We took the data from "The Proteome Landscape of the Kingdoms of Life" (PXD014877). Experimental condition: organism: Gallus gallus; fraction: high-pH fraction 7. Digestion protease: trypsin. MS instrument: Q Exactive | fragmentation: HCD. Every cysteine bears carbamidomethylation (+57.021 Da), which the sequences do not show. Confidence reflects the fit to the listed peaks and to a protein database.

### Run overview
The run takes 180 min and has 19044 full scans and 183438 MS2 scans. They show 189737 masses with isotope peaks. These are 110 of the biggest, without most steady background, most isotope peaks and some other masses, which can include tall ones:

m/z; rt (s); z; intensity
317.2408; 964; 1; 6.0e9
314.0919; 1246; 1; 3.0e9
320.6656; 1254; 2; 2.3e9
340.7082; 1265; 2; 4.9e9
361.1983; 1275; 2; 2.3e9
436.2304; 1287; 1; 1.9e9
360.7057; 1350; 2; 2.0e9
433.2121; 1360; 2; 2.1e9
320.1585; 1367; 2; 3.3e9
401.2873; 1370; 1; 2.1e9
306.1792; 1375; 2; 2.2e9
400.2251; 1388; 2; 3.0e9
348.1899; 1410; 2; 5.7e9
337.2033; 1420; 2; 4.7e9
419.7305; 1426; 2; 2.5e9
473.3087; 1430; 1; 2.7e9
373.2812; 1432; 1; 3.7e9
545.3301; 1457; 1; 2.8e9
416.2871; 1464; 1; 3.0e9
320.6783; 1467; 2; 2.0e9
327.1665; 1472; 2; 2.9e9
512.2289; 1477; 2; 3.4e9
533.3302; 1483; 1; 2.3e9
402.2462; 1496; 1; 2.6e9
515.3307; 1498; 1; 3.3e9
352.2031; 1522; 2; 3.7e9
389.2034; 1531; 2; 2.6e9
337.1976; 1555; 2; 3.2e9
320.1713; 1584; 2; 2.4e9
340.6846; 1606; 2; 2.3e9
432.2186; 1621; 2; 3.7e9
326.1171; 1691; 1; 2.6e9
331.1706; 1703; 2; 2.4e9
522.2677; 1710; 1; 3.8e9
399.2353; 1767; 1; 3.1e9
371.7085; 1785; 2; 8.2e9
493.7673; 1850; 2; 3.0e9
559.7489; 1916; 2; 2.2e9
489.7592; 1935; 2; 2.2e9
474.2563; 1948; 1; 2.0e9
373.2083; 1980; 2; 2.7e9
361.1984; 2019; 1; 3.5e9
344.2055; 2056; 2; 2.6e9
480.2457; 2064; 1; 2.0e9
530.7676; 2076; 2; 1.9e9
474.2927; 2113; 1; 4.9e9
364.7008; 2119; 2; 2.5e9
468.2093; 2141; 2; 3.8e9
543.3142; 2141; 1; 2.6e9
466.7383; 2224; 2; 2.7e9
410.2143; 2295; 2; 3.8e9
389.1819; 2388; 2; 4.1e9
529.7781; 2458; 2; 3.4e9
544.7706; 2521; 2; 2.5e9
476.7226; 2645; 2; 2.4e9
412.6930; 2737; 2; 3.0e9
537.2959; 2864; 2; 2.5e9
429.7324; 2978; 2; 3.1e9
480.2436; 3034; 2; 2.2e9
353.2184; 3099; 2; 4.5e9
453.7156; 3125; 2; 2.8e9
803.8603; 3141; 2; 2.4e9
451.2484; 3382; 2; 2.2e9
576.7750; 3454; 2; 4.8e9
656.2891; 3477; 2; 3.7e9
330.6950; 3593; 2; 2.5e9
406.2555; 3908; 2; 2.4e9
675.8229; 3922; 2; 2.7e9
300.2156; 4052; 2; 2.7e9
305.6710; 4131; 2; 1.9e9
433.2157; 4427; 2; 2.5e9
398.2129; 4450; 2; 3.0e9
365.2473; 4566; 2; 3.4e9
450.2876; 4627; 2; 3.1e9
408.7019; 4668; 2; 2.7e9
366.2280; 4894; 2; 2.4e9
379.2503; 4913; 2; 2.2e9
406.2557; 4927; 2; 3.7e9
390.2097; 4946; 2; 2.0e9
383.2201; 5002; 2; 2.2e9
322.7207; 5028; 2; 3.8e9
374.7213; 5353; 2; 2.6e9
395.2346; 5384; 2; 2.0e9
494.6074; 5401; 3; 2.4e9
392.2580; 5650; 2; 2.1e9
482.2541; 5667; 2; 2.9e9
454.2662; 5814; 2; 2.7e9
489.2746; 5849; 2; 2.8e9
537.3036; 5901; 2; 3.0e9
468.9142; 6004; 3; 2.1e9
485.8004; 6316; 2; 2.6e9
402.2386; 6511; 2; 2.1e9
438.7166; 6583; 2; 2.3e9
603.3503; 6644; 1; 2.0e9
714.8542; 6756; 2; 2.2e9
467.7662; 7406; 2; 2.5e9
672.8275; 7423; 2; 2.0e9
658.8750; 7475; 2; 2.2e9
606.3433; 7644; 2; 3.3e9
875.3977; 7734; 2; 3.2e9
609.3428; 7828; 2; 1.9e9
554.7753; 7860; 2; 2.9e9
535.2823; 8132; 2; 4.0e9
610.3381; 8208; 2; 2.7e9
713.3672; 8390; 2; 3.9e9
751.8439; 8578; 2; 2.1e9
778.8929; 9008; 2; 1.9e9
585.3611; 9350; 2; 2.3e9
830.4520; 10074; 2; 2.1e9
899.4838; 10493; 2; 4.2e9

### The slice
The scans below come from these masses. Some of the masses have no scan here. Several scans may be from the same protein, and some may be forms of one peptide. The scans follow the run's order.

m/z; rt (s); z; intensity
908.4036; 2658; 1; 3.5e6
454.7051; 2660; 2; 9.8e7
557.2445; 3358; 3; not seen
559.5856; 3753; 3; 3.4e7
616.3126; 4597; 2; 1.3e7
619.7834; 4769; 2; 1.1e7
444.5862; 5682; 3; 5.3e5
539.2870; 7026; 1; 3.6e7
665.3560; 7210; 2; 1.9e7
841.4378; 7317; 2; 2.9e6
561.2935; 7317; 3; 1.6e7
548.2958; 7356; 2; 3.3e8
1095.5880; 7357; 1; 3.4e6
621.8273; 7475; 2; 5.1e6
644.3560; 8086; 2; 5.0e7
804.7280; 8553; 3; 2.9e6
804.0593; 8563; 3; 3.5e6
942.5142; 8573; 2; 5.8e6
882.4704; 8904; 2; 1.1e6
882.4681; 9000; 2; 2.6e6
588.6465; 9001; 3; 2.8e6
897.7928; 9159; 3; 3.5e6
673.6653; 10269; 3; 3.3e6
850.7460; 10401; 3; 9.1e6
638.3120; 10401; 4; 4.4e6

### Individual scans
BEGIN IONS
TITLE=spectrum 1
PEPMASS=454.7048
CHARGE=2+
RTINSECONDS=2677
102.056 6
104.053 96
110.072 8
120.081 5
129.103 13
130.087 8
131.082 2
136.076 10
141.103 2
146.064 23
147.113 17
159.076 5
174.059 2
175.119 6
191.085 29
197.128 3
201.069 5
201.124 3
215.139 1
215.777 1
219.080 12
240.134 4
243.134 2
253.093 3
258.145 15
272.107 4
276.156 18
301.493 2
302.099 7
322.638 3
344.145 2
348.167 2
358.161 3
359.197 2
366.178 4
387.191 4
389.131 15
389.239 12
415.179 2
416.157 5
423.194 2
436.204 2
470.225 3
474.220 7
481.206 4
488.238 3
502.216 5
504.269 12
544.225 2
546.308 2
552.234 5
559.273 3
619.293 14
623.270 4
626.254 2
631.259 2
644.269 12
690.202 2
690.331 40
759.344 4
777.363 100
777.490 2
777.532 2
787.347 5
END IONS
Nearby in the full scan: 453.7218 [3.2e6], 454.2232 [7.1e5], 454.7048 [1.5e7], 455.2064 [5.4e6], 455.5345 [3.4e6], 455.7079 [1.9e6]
Annotated peaks: 147.113 -> y1; 276.156 -> y2; 389.239 -> y3; 504.269 -> y4; 619.293 -> y5; 690.331 -> y6; 777.363 -> y7; 219.080 -> b2; 129.103 -> y1-H2O; 130.087 -> y1-NH3; 258.145 -> y2-H2O; 201.069 -> b2-H2O; 272.107 -> b3-H2O; 191.085 -> a2; 131.082 -> internal-SA-CO; 159.076 -> internal-SA; 215.139 -> internal-IE-CO; 243.134 -> internal-IE; 302.099 -> internal-ADD; 344.145 -> internal-DDI; 358.161 -> internal-DIE; 389.131 -> internal-SADD; 415.179 -> internal-ADDI; 102.056 -> immonium E; 104.053 -> immonium M
Match: MSADDIEK - 99%

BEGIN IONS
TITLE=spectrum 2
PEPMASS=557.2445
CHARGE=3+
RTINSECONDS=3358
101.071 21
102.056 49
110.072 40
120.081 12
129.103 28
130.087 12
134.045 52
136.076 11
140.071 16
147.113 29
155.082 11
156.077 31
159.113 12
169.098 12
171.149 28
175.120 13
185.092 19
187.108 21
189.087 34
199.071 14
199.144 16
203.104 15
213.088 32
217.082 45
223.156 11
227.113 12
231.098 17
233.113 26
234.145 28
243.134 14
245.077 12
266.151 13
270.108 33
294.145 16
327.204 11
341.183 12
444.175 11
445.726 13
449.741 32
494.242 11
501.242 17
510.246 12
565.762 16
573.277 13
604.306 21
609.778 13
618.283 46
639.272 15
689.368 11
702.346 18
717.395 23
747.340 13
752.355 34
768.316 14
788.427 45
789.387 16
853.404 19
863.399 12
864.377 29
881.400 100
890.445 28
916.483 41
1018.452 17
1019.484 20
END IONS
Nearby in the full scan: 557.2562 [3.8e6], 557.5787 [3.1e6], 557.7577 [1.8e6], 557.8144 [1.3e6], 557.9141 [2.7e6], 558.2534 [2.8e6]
Annotated peaks: none
Match: no reliable match

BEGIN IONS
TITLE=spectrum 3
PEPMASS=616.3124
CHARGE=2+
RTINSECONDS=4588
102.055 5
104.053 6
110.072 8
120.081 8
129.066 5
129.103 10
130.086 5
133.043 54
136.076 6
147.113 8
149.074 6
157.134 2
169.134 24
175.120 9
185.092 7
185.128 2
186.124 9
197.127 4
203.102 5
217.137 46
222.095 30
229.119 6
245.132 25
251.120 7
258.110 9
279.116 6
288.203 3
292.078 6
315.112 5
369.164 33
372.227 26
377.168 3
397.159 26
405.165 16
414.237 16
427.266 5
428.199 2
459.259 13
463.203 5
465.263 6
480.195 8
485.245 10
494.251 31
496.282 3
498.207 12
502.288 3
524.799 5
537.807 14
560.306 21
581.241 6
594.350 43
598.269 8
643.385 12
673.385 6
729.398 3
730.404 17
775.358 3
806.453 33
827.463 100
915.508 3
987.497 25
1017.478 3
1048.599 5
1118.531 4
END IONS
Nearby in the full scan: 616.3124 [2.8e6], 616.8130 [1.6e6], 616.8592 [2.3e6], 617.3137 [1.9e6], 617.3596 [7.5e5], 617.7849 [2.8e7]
Annotated peaks: 147.113 -> y1; 372.227 -> y4; 459.259 -> y5; 560.306 -> y6; 673.385 -> y7; 730.404 -> y8; 827.463 -> y9; 414.237 -> y9^2; 987.497 -> y10; 494.251 -> y10^2; 1118.531 -> y11; 245.132 -> b2; 405.165 -> b3; 129.103 -> y1-H2O; 130.086 -> y1-NH3; 485.245 -> y10-H2O^2; 217.137 -> a2; 377.168 -> a3; 129.066 -> internal-GA; 185.092 -> internal-SP; 292.078 -> internal-MC; 315.112 -> internal-CPG; 428.199 -> internal-CPGL; 104.053 -> immonium M; 133.043 -> immonium C(cam)
Match: IMCPGLTSPGAK - 99%

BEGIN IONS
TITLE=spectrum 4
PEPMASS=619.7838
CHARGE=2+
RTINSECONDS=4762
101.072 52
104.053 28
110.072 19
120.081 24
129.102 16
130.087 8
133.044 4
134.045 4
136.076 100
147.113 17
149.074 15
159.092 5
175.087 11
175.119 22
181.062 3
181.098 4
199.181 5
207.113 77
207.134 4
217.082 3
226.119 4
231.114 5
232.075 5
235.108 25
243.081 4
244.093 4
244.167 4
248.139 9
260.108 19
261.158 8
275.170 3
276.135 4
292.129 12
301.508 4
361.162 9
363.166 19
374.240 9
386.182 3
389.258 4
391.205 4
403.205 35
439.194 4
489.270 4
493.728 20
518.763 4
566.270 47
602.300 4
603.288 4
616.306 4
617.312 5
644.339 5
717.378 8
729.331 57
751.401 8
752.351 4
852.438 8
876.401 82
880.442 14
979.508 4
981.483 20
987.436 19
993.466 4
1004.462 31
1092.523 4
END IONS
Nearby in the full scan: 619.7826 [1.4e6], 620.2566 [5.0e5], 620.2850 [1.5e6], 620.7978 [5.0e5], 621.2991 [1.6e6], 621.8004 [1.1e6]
Annotated peaks: 175.119 -> y1; 403.205 -> y4; 566.270 -> y5; 729.331 -> y6; 876.401 -> y7; 1004.462 -> y8; 235.108 -> b2; 363.166 -> b3; 386.182 -> y4-NH3; 987.436 -> y8-NH3; 207.113 -> a2; 248.139 -> internal-QF-CO; 276.135 -> internal-QF; 292.129 -> internal-YQ; 101.072 -> immonium Q; 120.081 -> immonium F; 136.076 -> immonium Y
Match: AYQFYYGGNR - 99%

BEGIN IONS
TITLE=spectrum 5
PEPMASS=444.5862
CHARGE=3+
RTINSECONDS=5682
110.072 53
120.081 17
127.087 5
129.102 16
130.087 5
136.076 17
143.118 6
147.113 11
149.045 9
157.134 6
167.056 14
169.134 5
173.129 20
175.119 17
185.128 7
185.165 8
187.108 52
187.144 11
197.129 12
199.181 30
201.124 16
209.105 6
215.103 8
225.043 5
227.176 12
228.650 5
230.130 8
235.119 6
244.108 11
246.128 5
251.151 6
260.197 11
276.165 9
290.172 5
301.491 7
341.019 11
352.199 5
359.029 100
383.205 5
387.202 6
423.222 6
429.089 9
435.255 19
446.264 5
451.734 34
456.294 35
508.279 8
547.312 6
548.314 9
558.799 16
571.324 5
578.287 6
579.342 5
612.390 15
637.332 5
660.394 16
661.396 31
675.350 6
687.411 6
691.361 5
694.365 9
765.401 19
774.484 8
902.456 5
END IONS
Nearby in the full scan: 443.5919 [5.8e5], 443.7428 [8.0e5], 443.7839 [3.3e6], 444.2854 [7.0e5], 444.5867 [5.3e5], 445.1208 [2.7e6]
Annotated peaks: 175.119 -> y1; 571.324 -> y5; 201.124 -> b2; 173.129 -> a2; 110.072 -> immonium H
Match: SLPHVINPVEAR - 20%; else KKAFANPEDALK - 5%
Another sequence also explains some of the peaks.

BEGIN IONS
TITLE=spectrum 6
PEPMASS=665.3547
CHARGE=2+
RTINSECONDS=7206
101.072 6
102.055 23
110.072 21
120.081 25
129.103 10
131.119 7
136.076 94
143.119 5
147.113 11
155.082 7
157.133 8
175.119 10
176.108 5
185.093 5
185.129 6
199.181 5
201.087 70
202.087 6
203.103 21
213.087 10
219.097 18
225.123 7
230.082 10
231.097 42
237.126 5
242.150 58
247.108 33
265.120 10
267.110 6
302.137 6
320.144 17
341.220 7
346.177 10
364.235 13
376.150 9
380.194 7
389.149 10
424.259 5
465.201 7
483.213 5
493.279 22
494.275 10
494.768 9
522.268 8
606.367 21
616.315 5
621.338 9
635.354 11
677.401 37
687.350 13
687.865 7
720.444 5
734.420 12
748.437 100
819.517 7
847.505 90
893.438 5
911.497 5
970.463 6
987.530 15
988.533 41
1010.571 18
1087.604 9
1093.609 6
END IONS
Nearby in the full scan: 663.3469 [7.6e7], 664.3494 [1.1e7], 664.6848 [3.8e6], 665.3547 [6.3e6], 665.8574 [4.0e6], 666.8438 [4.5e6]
Annotated peaks: 219.097 -> y2; 320.144 -> y3; 483.213 -> y4; 364.235 -> b3; 493.279 -> b4; 606.367 -> b5; 677.401 -> b6; 748.437 -> b7; 847.505 -> b8; 424.259 -> b8^2; 1010.571 -> b9; 201.087 -> y2-H2O; 302.137 -> y3-H2O; 465.201 -> y4-H2O; 1093.609 -> b10-H2O; 199.181 -> a2; 720.444 -> a7; 819.517 -> a8; 157.133 -> internal-LA-CO; 185.129 -> internal-LA; 203.103 -> internal-TE-CO; 213.087 -> internal-TE-H2O; 231.097 -> internal-TE; 237.126 -> internal-YT-CO; 242.150 -> internal-AAV; 247.108 -> internal-YT-H2O; 265.120 -> internal-YT; 267.110 -> internal-HE; 380.194 -> internal-IHE; 102.055 -> immonium E; 110.072 -> immonium H; 136.076 -> immonium Y
Match: LIHELAAVYTEA - 99%

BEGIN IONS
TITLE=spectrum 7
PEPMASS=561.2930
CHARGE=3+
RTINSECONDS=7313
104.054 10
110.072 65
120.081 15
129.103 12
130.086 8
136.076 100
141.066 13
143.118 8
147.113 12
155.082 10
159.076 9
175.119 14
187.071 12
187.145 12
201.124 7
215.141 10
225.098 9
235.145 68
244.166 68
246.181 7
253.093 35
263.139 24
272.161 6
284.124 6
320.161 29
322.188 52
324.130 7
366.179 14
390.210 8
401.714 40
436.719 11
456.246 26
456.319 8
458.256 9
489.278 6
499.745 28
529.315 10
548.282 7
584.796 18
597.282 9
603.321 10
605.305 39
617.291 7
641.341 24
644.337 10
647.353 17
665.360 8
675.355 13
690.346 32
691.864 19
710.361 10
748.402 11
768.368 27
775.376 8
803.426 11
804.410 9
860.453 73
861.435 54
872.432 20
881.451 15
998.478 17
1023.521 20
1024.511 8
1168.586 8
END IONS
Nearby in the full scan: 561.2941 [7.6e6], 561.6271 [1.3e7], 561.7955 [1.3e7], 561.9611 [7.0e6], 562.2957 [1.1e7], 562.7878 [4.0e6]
Annotated peaks: 175.119 -> y1; 390.210 -> y3; 489.278 -> y4; 675.355 -> y5; 804.410 -> y6; 861.435 -> y7; 998.478 -> y8; 499.745 -> y8^2; 1168.586 -> y10; 584.796 -> y10^2; 641.341 -> y11^2; 691.864 -> y12^2; 748.402 -> y13^2; 187.071 -> b2; 690.346 -> b13^2; 860.453 -> b9-H2O; 159.076 -> a2; 272.161 -> a3; 324.130 -> internal-HGE; 110.072 -> immonium H
Match: ADLTIGLHGEWVSQR - 99%
Further peaks fit a co-eluting peptide: VYGISFPDPK (2+), giving 147.113 -> y1; 244.166 -> y2; 263.139 -> b2; 320.161 -> b3; 456.246 -> y4; 803.426 -> y7; 1023.521 -> y9

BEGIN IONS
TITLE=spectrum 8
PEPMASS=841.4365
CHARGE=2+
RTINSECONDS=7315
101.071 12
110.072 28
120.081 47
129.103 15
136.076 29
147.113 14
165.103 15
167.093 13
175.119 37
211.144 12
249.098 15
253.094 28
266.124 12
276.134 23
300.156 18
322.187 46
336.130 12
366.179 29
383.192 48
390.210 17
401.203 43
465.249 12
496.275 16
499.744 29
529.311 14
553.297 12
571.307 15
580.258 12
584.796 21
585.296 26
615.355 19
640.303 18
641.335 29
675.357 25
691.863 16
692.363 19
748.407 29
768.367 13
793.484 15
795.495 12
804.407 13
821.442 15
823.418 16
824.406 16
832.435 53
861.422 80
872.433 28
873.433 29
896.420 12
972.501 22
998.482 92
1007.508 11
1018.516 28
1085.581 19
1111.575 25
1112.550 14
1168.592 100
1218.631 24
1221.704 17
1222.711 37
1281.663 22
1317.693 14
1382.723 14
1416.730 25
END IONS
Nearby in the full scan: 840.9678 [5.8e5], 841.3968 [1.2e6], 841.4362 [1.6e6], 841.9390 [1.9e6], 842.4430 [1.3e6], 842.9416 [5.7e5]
Same neutral mass as scan 7, at another charge and at about the same time. Shared peaks include scan 7's y7, y8, y8^2, y10, y10^2, y11^2, y12^2 and y13^2.
Annotated peaks: 175.119 -> y1; 390.210 -> y3; 675.357 -> y5; 804.407 -> y6; 861.422 -> y7; 998.482 -> y8; 499.744 -> y8^2; 1111.575 -> y9; 1168.592 -> y10; 584.796 -> y10^2; 1281.663 -> y11; 641.335 -> y11^2; 1382.723 -> y12; 691.863 -> y12^2; 748.407 -> y13^2; 300.156 -> b3; 401.203 -> b4; 571.307 -> b6; 821.442 -> b8; 1007.508 -> b10; 383.192 -> b4-H2O; 496.275 -> b5-H2O; 553.297 -> b6-H2O; 832.435 -> parent-H2O^2; 101.071 -> immonium Q; 110.072 -> immonium H; 585.296 -> y10^2 isotope; 692.363 -> y12^2 isotope
Match: ADLTIGLHGEWVSQR - 99%

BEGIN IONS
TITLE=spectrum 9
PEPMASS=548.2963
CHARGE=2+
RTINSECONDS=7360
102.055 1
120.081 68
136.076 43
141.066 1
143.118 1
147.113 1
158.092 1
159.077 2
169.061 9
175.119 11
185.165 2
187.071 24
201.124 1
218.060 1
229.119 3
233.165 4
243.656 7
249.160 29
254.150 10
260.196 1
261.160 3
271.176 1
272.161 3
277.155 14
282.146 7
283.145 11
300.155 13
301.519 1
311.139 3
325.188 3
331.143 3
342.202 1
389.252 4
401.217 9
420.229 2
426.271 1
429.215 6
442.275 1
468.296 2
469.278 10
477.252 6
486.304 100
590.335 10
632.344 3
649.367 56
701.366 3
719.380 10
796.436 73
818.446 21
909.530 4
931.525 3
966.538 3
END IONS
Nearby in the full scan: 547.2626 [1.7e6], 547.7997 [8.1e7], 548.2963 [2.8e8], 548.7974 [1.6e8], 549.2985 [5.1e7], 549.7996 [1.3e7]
Annotated peaks: 175.119 -> y1; 389.252 -> y3; 486.304 -> y4; 243.656 -> y4^2; 649.367 -> y5; 325.188 -> y5^2; 796.436 -> y6; 966.538 -> y8; 187.071 -> b2; 300.155 -> b3; 158.092 -> y1-NH3; 271.176 -> y2-NH3; 468.296 -> y4-H2O; 469.278 -> y4-NH3; 632.344 -> y5-NH3; 169.061 -> b2-H2O; 282.146 -> b3-H2O; 429.215 -> b4-H2O; 102.055 -> a1; 159.077 -> a2; 272.161 -> a3; 233.165 -> internal-IF-CO; 261.160 -> internal-IF; 283.145 -> internal-FY-CO; 311.139 -> internal-FY; 120.081 -> immonium F; 136.076 -> immonium Y
Match: EGIFYPTLR - 99%

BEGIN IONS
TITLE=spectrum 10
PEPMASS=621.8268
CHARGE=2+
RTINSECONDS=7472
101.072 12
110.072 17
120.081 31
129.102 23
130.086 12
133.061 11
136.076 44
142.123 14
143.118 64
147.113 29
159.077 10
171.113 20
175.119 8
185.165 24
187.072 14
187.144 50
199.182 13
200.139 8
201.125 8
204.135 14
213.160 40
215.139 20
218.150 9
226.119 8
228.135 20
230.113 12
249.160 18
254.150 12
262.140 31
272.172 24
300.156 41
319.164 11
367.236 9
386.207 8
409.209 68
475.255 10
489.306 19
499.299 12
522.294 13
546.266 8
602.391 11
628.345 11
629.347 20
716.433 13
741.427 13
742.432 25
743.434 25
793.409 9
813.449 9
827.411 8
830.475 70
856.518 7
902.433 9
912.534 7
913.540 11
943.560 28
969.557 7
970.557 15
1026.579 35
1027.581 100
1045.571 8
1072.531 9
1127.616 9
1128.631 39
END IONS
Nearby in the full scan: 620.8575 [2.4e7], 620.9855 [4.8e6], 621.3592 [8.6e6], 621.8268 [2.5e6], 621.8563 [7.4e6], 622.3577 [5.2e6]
Annotated peaks: 133.061 -> y1; 409.209 -> y3; 546.266 -> y4; 902.433 -> y7; 1072.531 -> y9; 171.113 -> b2; 228.135 -> b3; 143.118 -> a2; 200.139 -> a3; 300.156 -> internal-GIE; 110.072 -> immonium H; 136.076 -> immonium Y
Match: GIGIENIHYLN - 65%

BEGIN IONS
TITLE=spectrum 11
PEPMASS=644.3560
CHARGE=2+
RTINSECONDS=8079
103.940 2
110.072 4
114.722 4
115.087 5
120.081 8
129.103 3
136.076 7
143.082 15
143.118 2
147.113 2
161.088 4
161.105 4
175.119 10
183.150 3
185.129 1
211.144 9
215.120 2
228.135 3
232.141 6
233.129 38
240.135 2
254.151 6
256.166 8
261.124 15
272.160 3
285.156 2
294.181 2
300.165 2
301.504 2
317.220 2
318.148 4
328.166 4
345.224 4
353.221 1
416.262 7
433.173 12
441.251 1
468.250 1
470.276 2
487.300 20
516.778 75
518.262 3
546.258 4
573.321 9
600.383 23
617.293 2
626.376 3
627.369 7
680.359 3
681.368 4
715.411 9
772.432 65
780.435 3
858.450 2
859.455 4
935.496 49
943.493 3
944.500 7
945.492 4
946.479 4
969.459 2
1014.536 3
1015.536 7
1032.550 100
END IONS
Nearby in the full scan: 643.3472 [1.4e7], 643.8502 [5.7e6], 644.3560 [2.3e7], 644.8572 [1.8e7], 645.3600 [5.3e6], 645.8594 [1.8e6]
Annotated peaks: 175.119 -> y1; 232.141 -> y2; 345.224 -> y3; 416.262 -> y4; 487.300 -> y5; 600.383 -> y6; 715.411 -> y7; 772.432 -> y8; 935.496 -> y9; 468.250 -> y9^2; 1032.550 -> y10; 516.778 -> y10^2; 573.321 -> y11^2; 143.082 -> b2; 256.166 -> b3; 353.221 -> b4; 943.493 -> b10; 470.276 -> y5-NH3; 1014.536 -> y10-H2O; 115.087 -> a2; 183.150 -> internal-LP-CO; 185.129 -> internal-AL; 211.144 -> internal-LP; 233.129 -> internal-PY-CO; 261.124 -> internal-PY; 318.148 -> internal-PYG; 433.173 -> internal-PYGD; 546.258 -> internal-PYGDI; 617.293 -> internal-PYGDIA; 136.076 -> immonium Y
Match: AALPYGDIAALGR - 99%

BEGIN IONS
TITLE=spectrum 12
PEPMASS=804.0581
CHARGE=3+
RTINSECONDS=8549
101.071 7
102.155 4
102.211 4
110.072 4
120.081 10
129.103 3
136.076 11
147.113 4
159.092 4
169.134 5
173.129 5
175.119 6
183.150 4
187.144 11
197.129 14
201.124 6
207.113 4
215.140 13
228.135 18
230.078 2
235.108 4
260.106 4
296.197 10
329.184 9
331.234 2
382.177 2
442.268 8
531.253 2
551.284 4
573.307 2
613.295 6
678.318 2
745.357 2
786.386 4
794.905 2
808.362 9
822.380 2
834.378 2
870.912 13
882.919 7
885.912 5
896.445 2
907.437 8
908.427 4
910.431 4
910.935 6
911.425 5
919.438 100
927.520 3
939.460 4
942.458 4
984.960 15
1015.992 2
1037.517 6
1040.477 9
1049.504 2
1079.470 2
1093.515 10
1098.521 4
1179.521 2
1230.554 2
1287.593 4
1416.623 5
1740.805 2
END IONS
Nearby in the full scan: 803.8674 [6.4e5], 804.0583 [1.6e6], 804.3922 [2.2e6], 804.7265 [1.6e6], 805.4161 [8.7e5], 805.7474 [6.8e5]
Annotated peaks: 175.119 -> y1; 808.362 -> y7; 907.437 -> y8; 1093.515 -> y9; 1287.593 -> y11; 1416.623 -> y12; 822.380 -> y14^2; 1740.805 -> y15; 870.912 -> y15^2; 919.438 -> y16^2; 984.960 -> y17^2; 1098.521 -> y19^2; 215.140 -> b2; 442.268 -> b4; 573.307 -> b5; 910.431 -> y16-H2O^2; 910.935 -> y16-NH3^2; 1040.477 -> y18-NH3^2; 197.129 -> b2-H2O; 296.197 -> b3-H2O; 187.144 -> a2; 173.129 -> internal-TV-CO; 201.124 -> internal-TV; 228.135 -> internal-VQ; 260.106 -> internal-QM; 329.184 -> internal-TVQ; 551.284 -> internal-PPNIE; 101.071 -> immonium Q; 110.072 -> immonium H; 159.092 -> immonium W
Match: ITVQMPPNIEGHWVSTGCEVR - 99%

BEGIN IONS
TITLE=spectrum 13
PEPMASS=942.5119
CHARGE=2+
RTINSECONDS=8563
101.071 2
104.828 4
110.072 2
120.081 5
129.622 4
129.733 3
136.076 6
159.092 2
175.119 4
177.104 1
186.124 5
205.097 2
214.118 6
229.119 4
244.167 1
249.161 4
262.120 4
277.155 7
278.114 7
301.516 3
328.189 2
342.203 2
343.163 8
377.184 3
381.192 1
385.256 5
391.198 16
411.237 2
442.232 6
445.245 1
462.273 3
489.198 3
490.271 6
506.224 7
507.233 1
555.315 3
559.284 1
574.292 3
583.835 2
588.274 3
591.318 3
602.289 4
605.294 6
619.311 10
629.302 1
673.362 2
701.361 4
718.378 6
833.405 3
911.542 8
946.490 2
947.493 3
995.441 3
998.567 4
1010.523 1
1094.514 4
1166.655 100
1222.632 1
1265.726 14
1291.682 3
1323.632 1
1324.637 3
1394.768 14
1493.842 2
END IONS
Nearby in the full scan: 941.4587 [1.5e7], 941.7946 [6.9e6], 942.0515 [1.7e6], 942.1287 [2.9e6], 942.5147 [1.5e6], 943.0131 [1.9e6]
Annotated peaks: 175.119 -> y1; 385.256 -> y3; 911.542 -> y8; 998.567 -> y9; 1166.655 -> y11; 583.835 -> y11^2; 1265.726 -> y12; 1394.768 -> y13; 1493.842 -> y14; 277.155 -> b2; 391.198 -> b3; 490.271 -> b4; 619.311 -> b5; 718.378 -> b6; 602.289 -> b5-NH3; 701.361 -> b6-NH3; 249.161 -> a2; 462.273 -> a4; 591.318 -> a5; 186.124 -> internal-NV-CO; 214.118 -> internal-NV; 229.119 -> internal-VE; 278.114 -> internal-YN; 328.189 -> internal-VEV; 343.163 -> internal-NVE; 377.184 -> internal-YNV; 442.232 -> internal-NVEV; 506.224 -> internal-YNVE; 101.071 -> immonium Q; 136.076 -> immonium Y
Match: IYNVEVPASPQTSLPLR - 99%

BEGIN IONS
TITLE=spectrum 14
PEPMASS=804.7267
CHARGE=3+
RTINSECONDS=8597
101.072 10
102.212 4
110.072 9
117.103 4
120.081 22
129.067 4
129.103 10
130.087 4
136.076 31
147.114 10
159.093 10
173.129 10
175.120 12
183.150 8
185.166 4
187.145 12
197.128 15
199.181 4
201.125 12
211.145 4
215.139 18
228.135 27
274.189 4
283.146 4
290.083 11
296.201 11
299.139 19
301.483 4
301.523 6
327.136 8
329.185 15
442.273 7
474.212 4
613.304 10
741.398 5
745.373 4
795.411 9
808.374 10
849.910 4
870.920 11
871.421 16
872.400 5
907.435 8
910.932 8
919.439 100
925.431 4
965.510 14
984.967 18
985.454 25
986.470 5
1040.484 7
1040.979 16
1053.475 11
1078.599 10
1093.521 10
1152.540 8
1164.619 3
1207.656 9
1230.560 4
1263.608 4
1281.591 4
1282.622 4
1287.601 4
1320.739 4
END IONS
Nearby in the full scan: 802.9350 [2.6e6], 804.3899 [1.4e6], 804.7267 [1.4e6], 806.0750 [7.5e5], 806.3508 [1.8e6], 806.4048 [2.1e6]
Annotated peaks: 175.120 -> y1; 274.189 -> y2; 808.374 -> y7; 907.435 -> y8; 1093.521 -> y9; 1230.560 -> y10; 1287.601 -> y11; 870.920 -> y15^2; 919.439 -> y16^2; 984.967 -> y17^2; 215.139 -> b2; 442.273 -> b4; 910.932 -> y16-NH3^2; 1040.484 -> y18-NH3^2; 197.128 -> b2-H2O; 296.201 -> b3-H2O; 187.145 -> a2; 173.129 -> internal-TV-CO; 201.125 -> internal-TV; 228.135 -> internal-VQ; 290.083 -> internal-CE; 329.185 -> internal-TVQ; 101.072 -> immonium Q; 110.072 -> immonium H; 159.093 -> immonium W; 871.421 -> y15^2 isotope; 1040.979 -> y18-NH3^2 isotope
Match: ITVQMPPNIEGHWVSTGCEVR isolated at M+2 - 99%

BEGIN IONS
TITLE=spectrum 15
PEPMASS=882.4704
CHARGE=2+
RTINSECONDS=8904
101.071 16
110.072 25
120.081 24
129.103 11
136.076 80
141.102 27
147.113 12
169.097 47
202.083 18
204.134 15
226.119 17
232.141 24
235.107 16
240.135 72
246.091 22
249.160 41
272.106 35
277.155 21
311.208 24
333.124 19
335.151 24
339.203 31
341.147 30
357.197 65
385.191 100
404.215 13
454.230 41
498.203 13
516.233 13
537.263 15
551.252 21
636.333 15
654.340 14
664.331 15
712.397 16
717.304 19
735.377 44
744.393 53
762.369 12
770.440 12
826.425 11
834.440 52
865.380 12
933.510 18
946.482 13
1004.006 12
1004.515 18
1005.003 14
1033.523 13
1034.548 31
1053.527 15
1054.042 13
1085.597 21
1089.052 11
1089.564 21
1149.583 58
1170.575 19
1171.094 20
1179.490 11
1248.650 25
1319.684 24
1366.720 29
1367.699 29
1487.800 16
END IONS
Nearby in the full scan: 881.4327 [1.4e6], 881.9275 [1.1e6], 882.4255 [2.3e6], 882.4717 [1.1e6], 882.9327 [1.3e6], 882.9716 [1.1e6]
Annotated peaks: 147.113 -> y1; 204.134 -> y2; 404.215 -> y4; 551.252 -> y5; 664.331 -> y6; 735.377 -> y7; 834.440 -> y8; 933.510 -> y9; 1034.548 -> y10; 1149.583 -> y11; 1248.650 -> y12; 1319.684 -> y13; 744.393 -> y15^2; 277.155 -> b2; 129.103 -> y1-H2O; 770.440 -> y8-CH4SO; 712.397 -> y15-CH4SO^2; 249.160 -> a2; 240.135 -> internal-PAA; 339.203 -> internal-PAAV; 454.230 -> internal-PAAVD; 136.076 -> immonium Y
Match: LYPAAVDTVVAIM[+15.9949]AEGK - 99%

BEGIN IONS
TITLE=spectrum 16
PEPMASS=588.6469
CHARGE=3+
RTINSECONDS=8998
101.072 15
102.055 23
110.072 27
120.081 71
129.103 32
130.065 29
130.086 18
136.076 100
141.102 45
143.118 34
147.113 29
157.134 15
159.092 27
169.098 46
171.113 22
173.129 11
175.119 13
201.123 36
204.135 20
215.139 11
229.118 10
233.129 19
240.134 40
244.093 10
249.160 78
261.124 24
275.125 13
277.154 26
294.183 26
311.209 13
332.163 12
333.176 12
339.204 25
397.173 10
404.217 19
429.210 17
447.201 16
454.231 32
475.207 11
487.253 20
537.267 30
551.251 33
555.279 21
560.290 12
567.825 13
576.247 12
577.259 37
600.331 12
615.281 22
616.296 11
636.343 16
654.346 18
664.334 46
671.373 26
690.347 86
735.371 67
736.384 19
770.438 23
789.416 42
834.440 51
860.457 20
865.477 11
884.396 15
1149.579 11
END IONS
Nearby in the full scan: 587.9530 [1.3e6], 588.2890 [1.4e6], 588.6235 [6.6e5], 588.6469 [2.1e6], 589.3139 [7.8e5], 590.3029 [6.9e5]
Same neutral mass as scan 15, in a different charge state, but 2 min later. Recurring here: scan 15's y1, y2, y4, y5, y6, y7, y8 and y11.
Annotated peaks: 147.113 -> y1; 204.135 -> y2; 333.176 -> y3; 404.217 -> y4; 551.251 -> y5; 664.334 -> y6; 735.371 -> y7; 834.440 -> y8; 1149.579 -> y11; 277.154 -> b2; 129.103 -> y1-H2O; 130.086 -> y1-NH3; 487.253 -> y5-CH4SO; 671.373 -> y7-CH4SO; 770.438 -> y8-CH4SO; 249.160 -> a2; 240.134 -> internal-PAA; 332.163 -> internal-YPA; 339.204 -> internal-PAAV; 454.231 -> internal-PAAVD; 555.279 -> internal-PAAVDT; 102.055 -> immonium E; 136.076 -> immonium Y
Match: LYPAAVDTVVAIM[+15.9949]AEGK - 99%

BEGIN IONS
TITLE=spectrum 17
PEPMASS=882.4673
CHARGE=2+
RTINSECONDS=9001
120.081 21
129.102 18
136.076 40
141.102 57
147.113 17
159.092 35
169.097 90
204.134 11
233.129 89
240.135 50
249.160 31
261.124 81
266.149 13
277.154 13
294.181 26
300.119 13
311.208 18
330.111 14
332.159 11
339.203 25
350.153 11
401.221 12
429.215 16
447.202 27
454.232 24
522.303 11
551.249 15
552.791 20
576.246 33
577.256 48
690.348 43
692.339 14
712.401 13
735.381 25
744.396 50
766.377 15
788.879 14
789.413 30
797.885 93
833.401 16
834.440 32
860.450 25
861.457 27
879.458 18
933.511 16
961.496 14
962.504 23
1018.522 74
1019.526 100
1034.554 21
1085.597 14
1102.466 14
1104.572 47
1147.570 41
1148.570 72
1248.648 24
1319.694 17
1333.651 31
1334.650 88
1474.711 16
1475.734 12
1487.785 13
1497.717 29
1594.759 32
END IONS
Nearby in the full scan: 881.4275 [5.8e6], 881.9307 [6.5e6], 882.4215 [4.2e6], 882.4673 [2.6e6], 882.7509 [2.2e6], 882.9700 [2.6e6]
The same neutral mass as scan 16, in a different charge state and at about the same time. Recurring here: scan 16's b2, y1, y2, y5, y7 and y8.
Annotated peaks: 147.113 -> y1; 204.134 -> y2; 551.249 -> y5; 735.381 -> y7; 834.440 -> y8; 933.511 -> y9; 1034.554 -> y10; 1248.648 -> y12; 1319.694 -> y13; 1487.785 -> y15; 744.396 -> y15^2; 277.154 -> b2; 129.102 -> y1-H2O; 249.160 -> a2; 136.076 -> immonium Y
Match: LYPAAVDTVVAIM[+15.9949]AEGK - 99%

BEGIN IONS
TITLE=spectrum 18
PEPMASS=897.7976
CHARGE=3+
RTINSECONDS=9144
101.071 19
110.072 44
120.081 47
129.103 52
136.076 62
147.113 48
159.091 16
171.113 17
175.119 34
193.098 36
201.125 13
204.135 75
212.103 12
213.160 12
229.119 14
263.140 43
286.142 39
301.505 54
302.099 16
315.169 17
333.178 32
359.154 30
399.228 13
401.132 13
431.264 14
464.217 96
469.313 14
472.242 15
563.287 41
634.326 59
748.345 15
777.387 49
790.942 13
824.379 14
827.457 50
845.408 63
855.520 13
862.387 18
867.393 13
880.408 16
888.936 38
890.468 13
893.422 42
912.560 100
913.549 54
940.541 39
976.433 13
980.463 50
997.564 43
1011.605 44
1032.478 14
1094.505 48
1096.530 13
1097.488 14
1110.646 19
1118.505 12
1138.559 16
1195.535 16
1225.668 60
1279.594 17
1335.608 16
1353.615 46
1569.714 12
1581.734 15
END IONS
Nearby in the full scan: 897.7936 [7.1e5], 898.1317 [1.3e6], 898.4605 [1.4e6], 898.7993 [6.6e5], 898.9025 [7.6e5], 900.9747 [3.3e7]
Annotated peaks: none
Match: unidentified

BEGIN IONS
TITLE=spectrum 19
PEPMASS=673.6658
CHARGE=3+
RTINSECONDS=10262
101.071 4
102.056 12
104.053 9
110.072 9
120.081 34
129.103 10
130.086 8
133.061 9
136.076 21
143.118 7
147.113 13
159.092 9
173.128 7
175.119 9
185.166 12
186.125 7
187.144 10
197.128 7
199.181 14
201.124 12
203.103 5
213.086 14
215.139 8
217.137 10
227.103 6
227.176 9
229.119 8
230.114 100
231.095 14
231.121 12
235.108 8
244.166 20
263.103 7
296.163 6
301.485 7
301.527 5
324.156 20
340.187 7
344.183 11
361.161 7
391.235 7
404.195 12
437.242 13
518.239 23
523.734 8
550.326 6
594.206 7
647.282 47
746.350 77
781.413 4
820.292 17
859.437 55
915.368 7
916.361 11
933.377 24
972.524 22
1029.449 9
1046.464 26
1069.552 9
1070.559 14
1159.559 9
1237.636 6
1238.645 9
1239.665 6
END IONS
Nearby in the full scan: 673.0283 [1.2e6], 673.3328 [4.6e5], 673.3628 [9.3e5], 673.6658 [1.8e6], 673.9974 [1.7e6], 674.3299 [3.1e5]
Annotated peaks: 147.113 -> y1; 244.166 -> y2; 404.195 -> y3; 518.239 -> y4; 647.282 -> y5; 746.350 -> y6; 859.437 -> y7; 972.524 -> y8; 594.206 -> b6; 820.292 -> b8; 933.377 -> b9; 1046.464 -> b10; 1159.559 -> b11; 129.103 -> y1-H2O; 130.086 -> y1-NH3; 915.368 -> b9-H2O; 916.361 -> b9-NH3; 1029.449 -> b10-NH3; 199.181 -> internal-LL-CO; 201.124 -> internal-VE-CO; 227.103 -> internal-PE; 227.176 -> internal-LL; 229.119 -> internal-VE; 340.187 -> internal-PEL; 102.056 -> immonium E; 104.053 -> immonium M
Match: GMGM[+15.9949]NSPELLLLVENCPK isolated at M+1 - 55%; else GM[+15.9949]GMNSPELLLLVENCPK isolated at M+1 - 45%
The site of the modification is ambiguous.

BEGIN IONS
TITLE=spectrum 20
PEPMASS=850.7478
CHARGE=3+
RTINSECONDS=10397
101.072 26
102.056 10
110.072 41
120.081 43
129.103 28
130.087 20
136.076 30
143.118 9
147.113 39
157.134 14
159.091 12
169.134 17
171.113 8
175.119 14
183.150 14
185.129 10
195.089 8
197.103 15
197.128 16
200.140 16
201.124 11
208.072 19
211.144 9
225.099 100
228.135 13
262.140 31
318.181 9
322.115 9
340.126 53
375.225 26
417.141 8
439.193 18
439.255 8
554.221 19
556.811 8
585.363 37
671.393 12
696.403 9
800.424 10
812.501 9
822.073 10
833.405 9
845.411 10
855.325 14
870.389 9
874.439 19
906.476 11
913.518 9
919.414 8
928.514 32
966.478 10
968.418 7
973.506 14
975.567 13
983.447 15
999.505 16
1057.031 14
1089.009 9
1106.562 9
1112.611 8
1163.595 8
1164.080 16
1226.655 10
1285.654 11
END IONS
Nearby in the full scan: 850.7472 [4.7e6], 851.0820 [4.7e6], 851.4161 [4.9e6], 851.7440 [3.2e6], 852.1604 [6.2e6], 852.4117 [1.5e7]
Annotated peaks: 147.113 -> y1; 262.140 -> y2; 375.225 -> y3; 585.363 -> y5; 1112.611 -> y9; 556.811 -> y9^2; 1226.655 -> y10; 225.099 -> b2; 340.126 -> b3; 439.193 -> b4; 554.221 -> b5; 855.325 -> b7; 968.418 -> b8; 919.414 -> b16^2; 983.447 -> b17^2; 129.103 -> y1-H2O; 130.087 -> y1-NH3; 322.115 -> b3-H2O; 197.103 -> a2; 143.118 -> internal-AV-CO; 171.113 -> internal-AV; 183.150 -> internal-PI-CO; 200.140 -> internal-VQ-CO; 211.144 -> internal-PI; 228.135 -> internal-VQ; 417.141 -> internal-DWD; 439.255 -> internal-PILD; 101.072 -> immonium Q; 102.056 -> immonium E; 110.072 -> immonium H; 136.076 -> immonium Y; 159.091 -> immonium W
Match: SHDVDWDIEGAVNHYVQPILDK - 99%

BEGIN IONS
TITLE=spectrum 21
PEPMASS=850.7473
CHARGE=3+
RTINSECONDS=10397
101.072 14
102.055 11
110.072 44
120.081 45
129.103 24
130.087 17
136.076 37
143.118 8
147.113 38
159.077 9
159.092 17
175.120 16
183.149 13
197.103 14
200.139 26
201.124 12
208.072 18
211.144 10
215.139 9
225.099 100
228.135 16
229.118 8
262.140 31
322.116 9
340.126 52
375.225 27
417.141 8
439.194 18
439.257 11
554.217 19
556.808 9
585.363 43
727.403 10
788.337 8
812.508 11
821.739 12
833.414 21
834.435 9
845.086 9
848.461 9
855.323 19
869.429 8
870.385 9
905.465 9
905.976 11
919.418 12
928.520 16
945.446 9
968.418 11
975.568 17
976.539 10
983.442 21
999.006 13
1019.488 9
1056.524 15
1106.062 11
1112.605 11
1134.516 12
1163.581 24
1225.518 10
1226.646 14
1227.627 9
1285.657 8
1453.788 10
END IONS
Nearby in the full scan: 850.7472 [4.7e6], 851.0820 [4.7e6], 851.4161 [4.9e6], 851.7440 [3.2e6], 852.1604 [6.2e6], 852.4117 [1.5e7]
The same precursor as scan 20 and at about the same time. The peaks in common include that scan's b17^2, y1, y2, y3, y5, y9, y9^2 and y10.
Annotated peaks: 147.113 -> y1; 262.140 -> y2; 375.225 -> y3; 585.363 -> y5; 975.568 -> y8; 1112.605 -> y9; 556.808 -> y9^2; 1226.646 -> y10; 1453.788 -> y13; 727.403 -> y13^2; 848.461 -> y15^2; 905.976 -> y16^2; 999.006 -> y17^2; 1056.524 -> y18^2; 1106.062 -> y19^2; 1163.581 -> y20^2; 821.739 -> y21^3; 225.099 -> b2; 340.126 -> b3; 439.194 -> b4; 554.217 -> b5; 855.323 -> b7; 968.418 -> b8; 1225.518 -> b11; 788.337 -> b14^2; 919.418 -> b16^2; 983.442 -> b17^2; 129.103 -> y1-H2O; 130.087 -> y1-NH3; 322.116 -> b3-H2O; 197.103 -> a2; 845.086 -> parent-NH3^3; 183.149 -> internal-PI-CO; 200.139 -> internal-VQ-CO; 201.124 -> internal-DI-CO; 211.144 -> internal-PI; 228.135 -> internal-VQ; 229.118 -> internal-DI; 417.141 -> internal-DWD; 439.257 -> internal-PILD; 101.072 -> immonium Q; 102.055 -> immonium E; 110.072 -> immonium H; 136.076 -> immonium Y; 159.092 -> immonium W
Match: SHDVDWDIEGAVNHYVQPILDK - 99%

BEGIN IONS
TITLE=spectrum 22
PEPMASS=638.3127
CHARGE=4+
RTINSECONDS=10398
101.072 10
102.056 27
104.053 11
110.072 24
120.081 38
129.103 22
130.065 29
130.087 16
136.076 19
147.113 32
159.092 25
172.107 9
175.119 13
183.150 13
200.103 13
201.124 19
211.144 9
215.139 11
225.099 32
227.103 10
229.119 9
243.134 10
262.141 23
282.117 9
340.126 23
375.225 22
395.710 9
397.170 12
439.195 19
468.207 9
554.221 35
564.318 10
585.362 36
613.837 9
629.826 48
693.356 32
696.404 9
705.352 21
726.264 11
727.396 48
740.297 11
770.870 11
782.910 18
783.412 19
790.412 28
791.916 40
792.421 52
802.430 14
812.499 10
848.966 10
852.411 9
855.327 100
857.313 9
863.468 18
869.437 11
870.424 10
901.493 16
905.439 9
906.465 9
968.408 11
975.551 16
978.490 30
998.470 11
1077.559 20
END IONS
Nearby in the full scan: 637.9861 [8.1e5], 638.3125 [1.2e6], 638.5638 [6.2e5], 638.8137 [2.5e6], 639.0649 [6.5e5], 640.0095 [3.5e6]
Same neutral mass as scan 20, in a different charge state and at about the same time. The peaks in common include that scan's b4, b5, b7, b8, y1, y2, y3 and y5.
Annotated peaks: 147.113 -> y1; 262.141 -> y2; 375.225 -> y3; 585.362 -> y5; 975.551 -> y8; 613.837 -> y10^2; 727.396 -> y13^2; 791.916 -> y14^2; 225.099 -> b2; 340.126 -> b3; 439.195 -> b4; 554.221 -> b5; 740.297 -> b6; 855.327 -> b7; 968.408 -> b8; 129.103 -> y1-H2O; 130.087 -> y1-NH3; 782.910 -> y14-H2O^2; 183.150 -> internal-PI-CO; 201.124 -> internal-DI-CO; 211.144 -> internal-PI; 215.139 -> internal-IE-CO; 229.119 -> internal-DI; 243.134 -> internal-IE; 101.072 -> immonium Q; 102.056 -> immonium E; 110.072 -> immonium H; 136.076 -> immonium Y; 159.092 -> immonium W; 783.412 -> y14-H2O^2 isotope; 792.421 -> y14^2 isotope
Match: SHDVDWDIEGAVNHYVQPILDK - 99%

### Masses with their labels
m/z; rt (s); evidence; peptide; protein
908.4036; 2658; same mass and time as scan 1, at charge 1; MSADDIEK; MCTS1
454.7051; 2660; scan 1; MSADDIEK; MCTS1
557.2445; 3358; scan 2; no label; -
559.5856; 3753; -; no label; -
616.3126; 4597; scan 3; IMCPGLTSPGAK; MCTS1 (or a close relative)
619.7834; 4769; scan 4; AYQFYYGGNR; APCDD1
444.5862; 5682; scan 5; SLPHVINPVEAR (only a guess); PIGS, if the peptide is right
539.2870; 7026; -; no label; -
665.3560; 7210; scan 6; LIHELAAVYTEA; SYMPK
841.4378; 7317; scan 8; ADLTIGLHGEWVSQR; APCDD1
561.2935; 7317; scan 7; ADLTIGLHGEWVSQR; APCDD1
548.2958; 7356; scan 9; EGIFYPTLR; MCTS1
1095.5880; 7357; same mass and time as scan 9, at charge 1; EGIFYPTLR; MCTS1
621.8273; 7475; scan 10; GIGIENIHYLN (uncertain); MCTS1 (or a close relative), if the peptide is right
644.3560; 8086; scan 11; AALPYGDIAALGR; PIGS
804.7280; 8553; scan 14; ITVQMPPNIEGHWVSTGCEVR isolated at M+2; APCDD1
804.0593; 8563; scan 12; ITVQMPPNIEGHWVSTGCEVR; APCDD1
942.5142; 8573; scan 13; IYNVEVPASPQTSLPLR; PIGS
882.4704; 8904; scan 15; LYPAAVDTVVAIM[+15.9949]AEGK; MCTS1
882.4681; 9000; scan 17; LYPAAVDTVVAIM[+15.9949]AEGK; MCTS1
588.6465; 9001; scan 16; LYPAAVDTVVAIM[+15.9949]AEGK; MCTS1
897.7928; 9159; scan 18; no label; -
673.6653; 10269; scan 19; GMGM[+15.9949]NSPELLLLVENCPK isolated at M+1 (site uncertain); SYMPK
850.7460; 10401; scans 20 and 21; SHDVDWDIEGAVNHYVQPILDK; PIGS
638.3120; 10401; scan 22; SHDVDWDIEGAVNHYVQPILDK; PIGS

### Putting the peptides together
- Scans 1, 3, 9, 15, 16 and 17: 4 peptides of Malignant T-cell-amplified sequence 1 (MCTS1, Q5ZI42). These scans cover residues 75-83, 111-139 and 150-157 of its 181 residues. 1 of the peptides could also come from a close relative. Scan 10 may belong here too.
- Scans 4, 7, 8, 12 and 14: 3 peptides of Protein APCDD1 (APCDD1, Q5R2I8). These scans cover residues 65-85, 105-114 and 285-299 of its 515 residues.
- Scans 6 and 19: 2 peptides of Symplekin (SYMPK, Q92797, Homo sapiens). These scans cover residues 804-815 and 833-850 of its 1274 residues.
- Scans 11, 13, 20, 21 and 22: 3 peptides of Phosphatidylinositol glycan anchor biosynthesis class S (PIGS, A0A8V1AGL5). These scans cover residues 61-73, 254-275 and 375-391 of its 569 residues. Scan 5 may belong here too.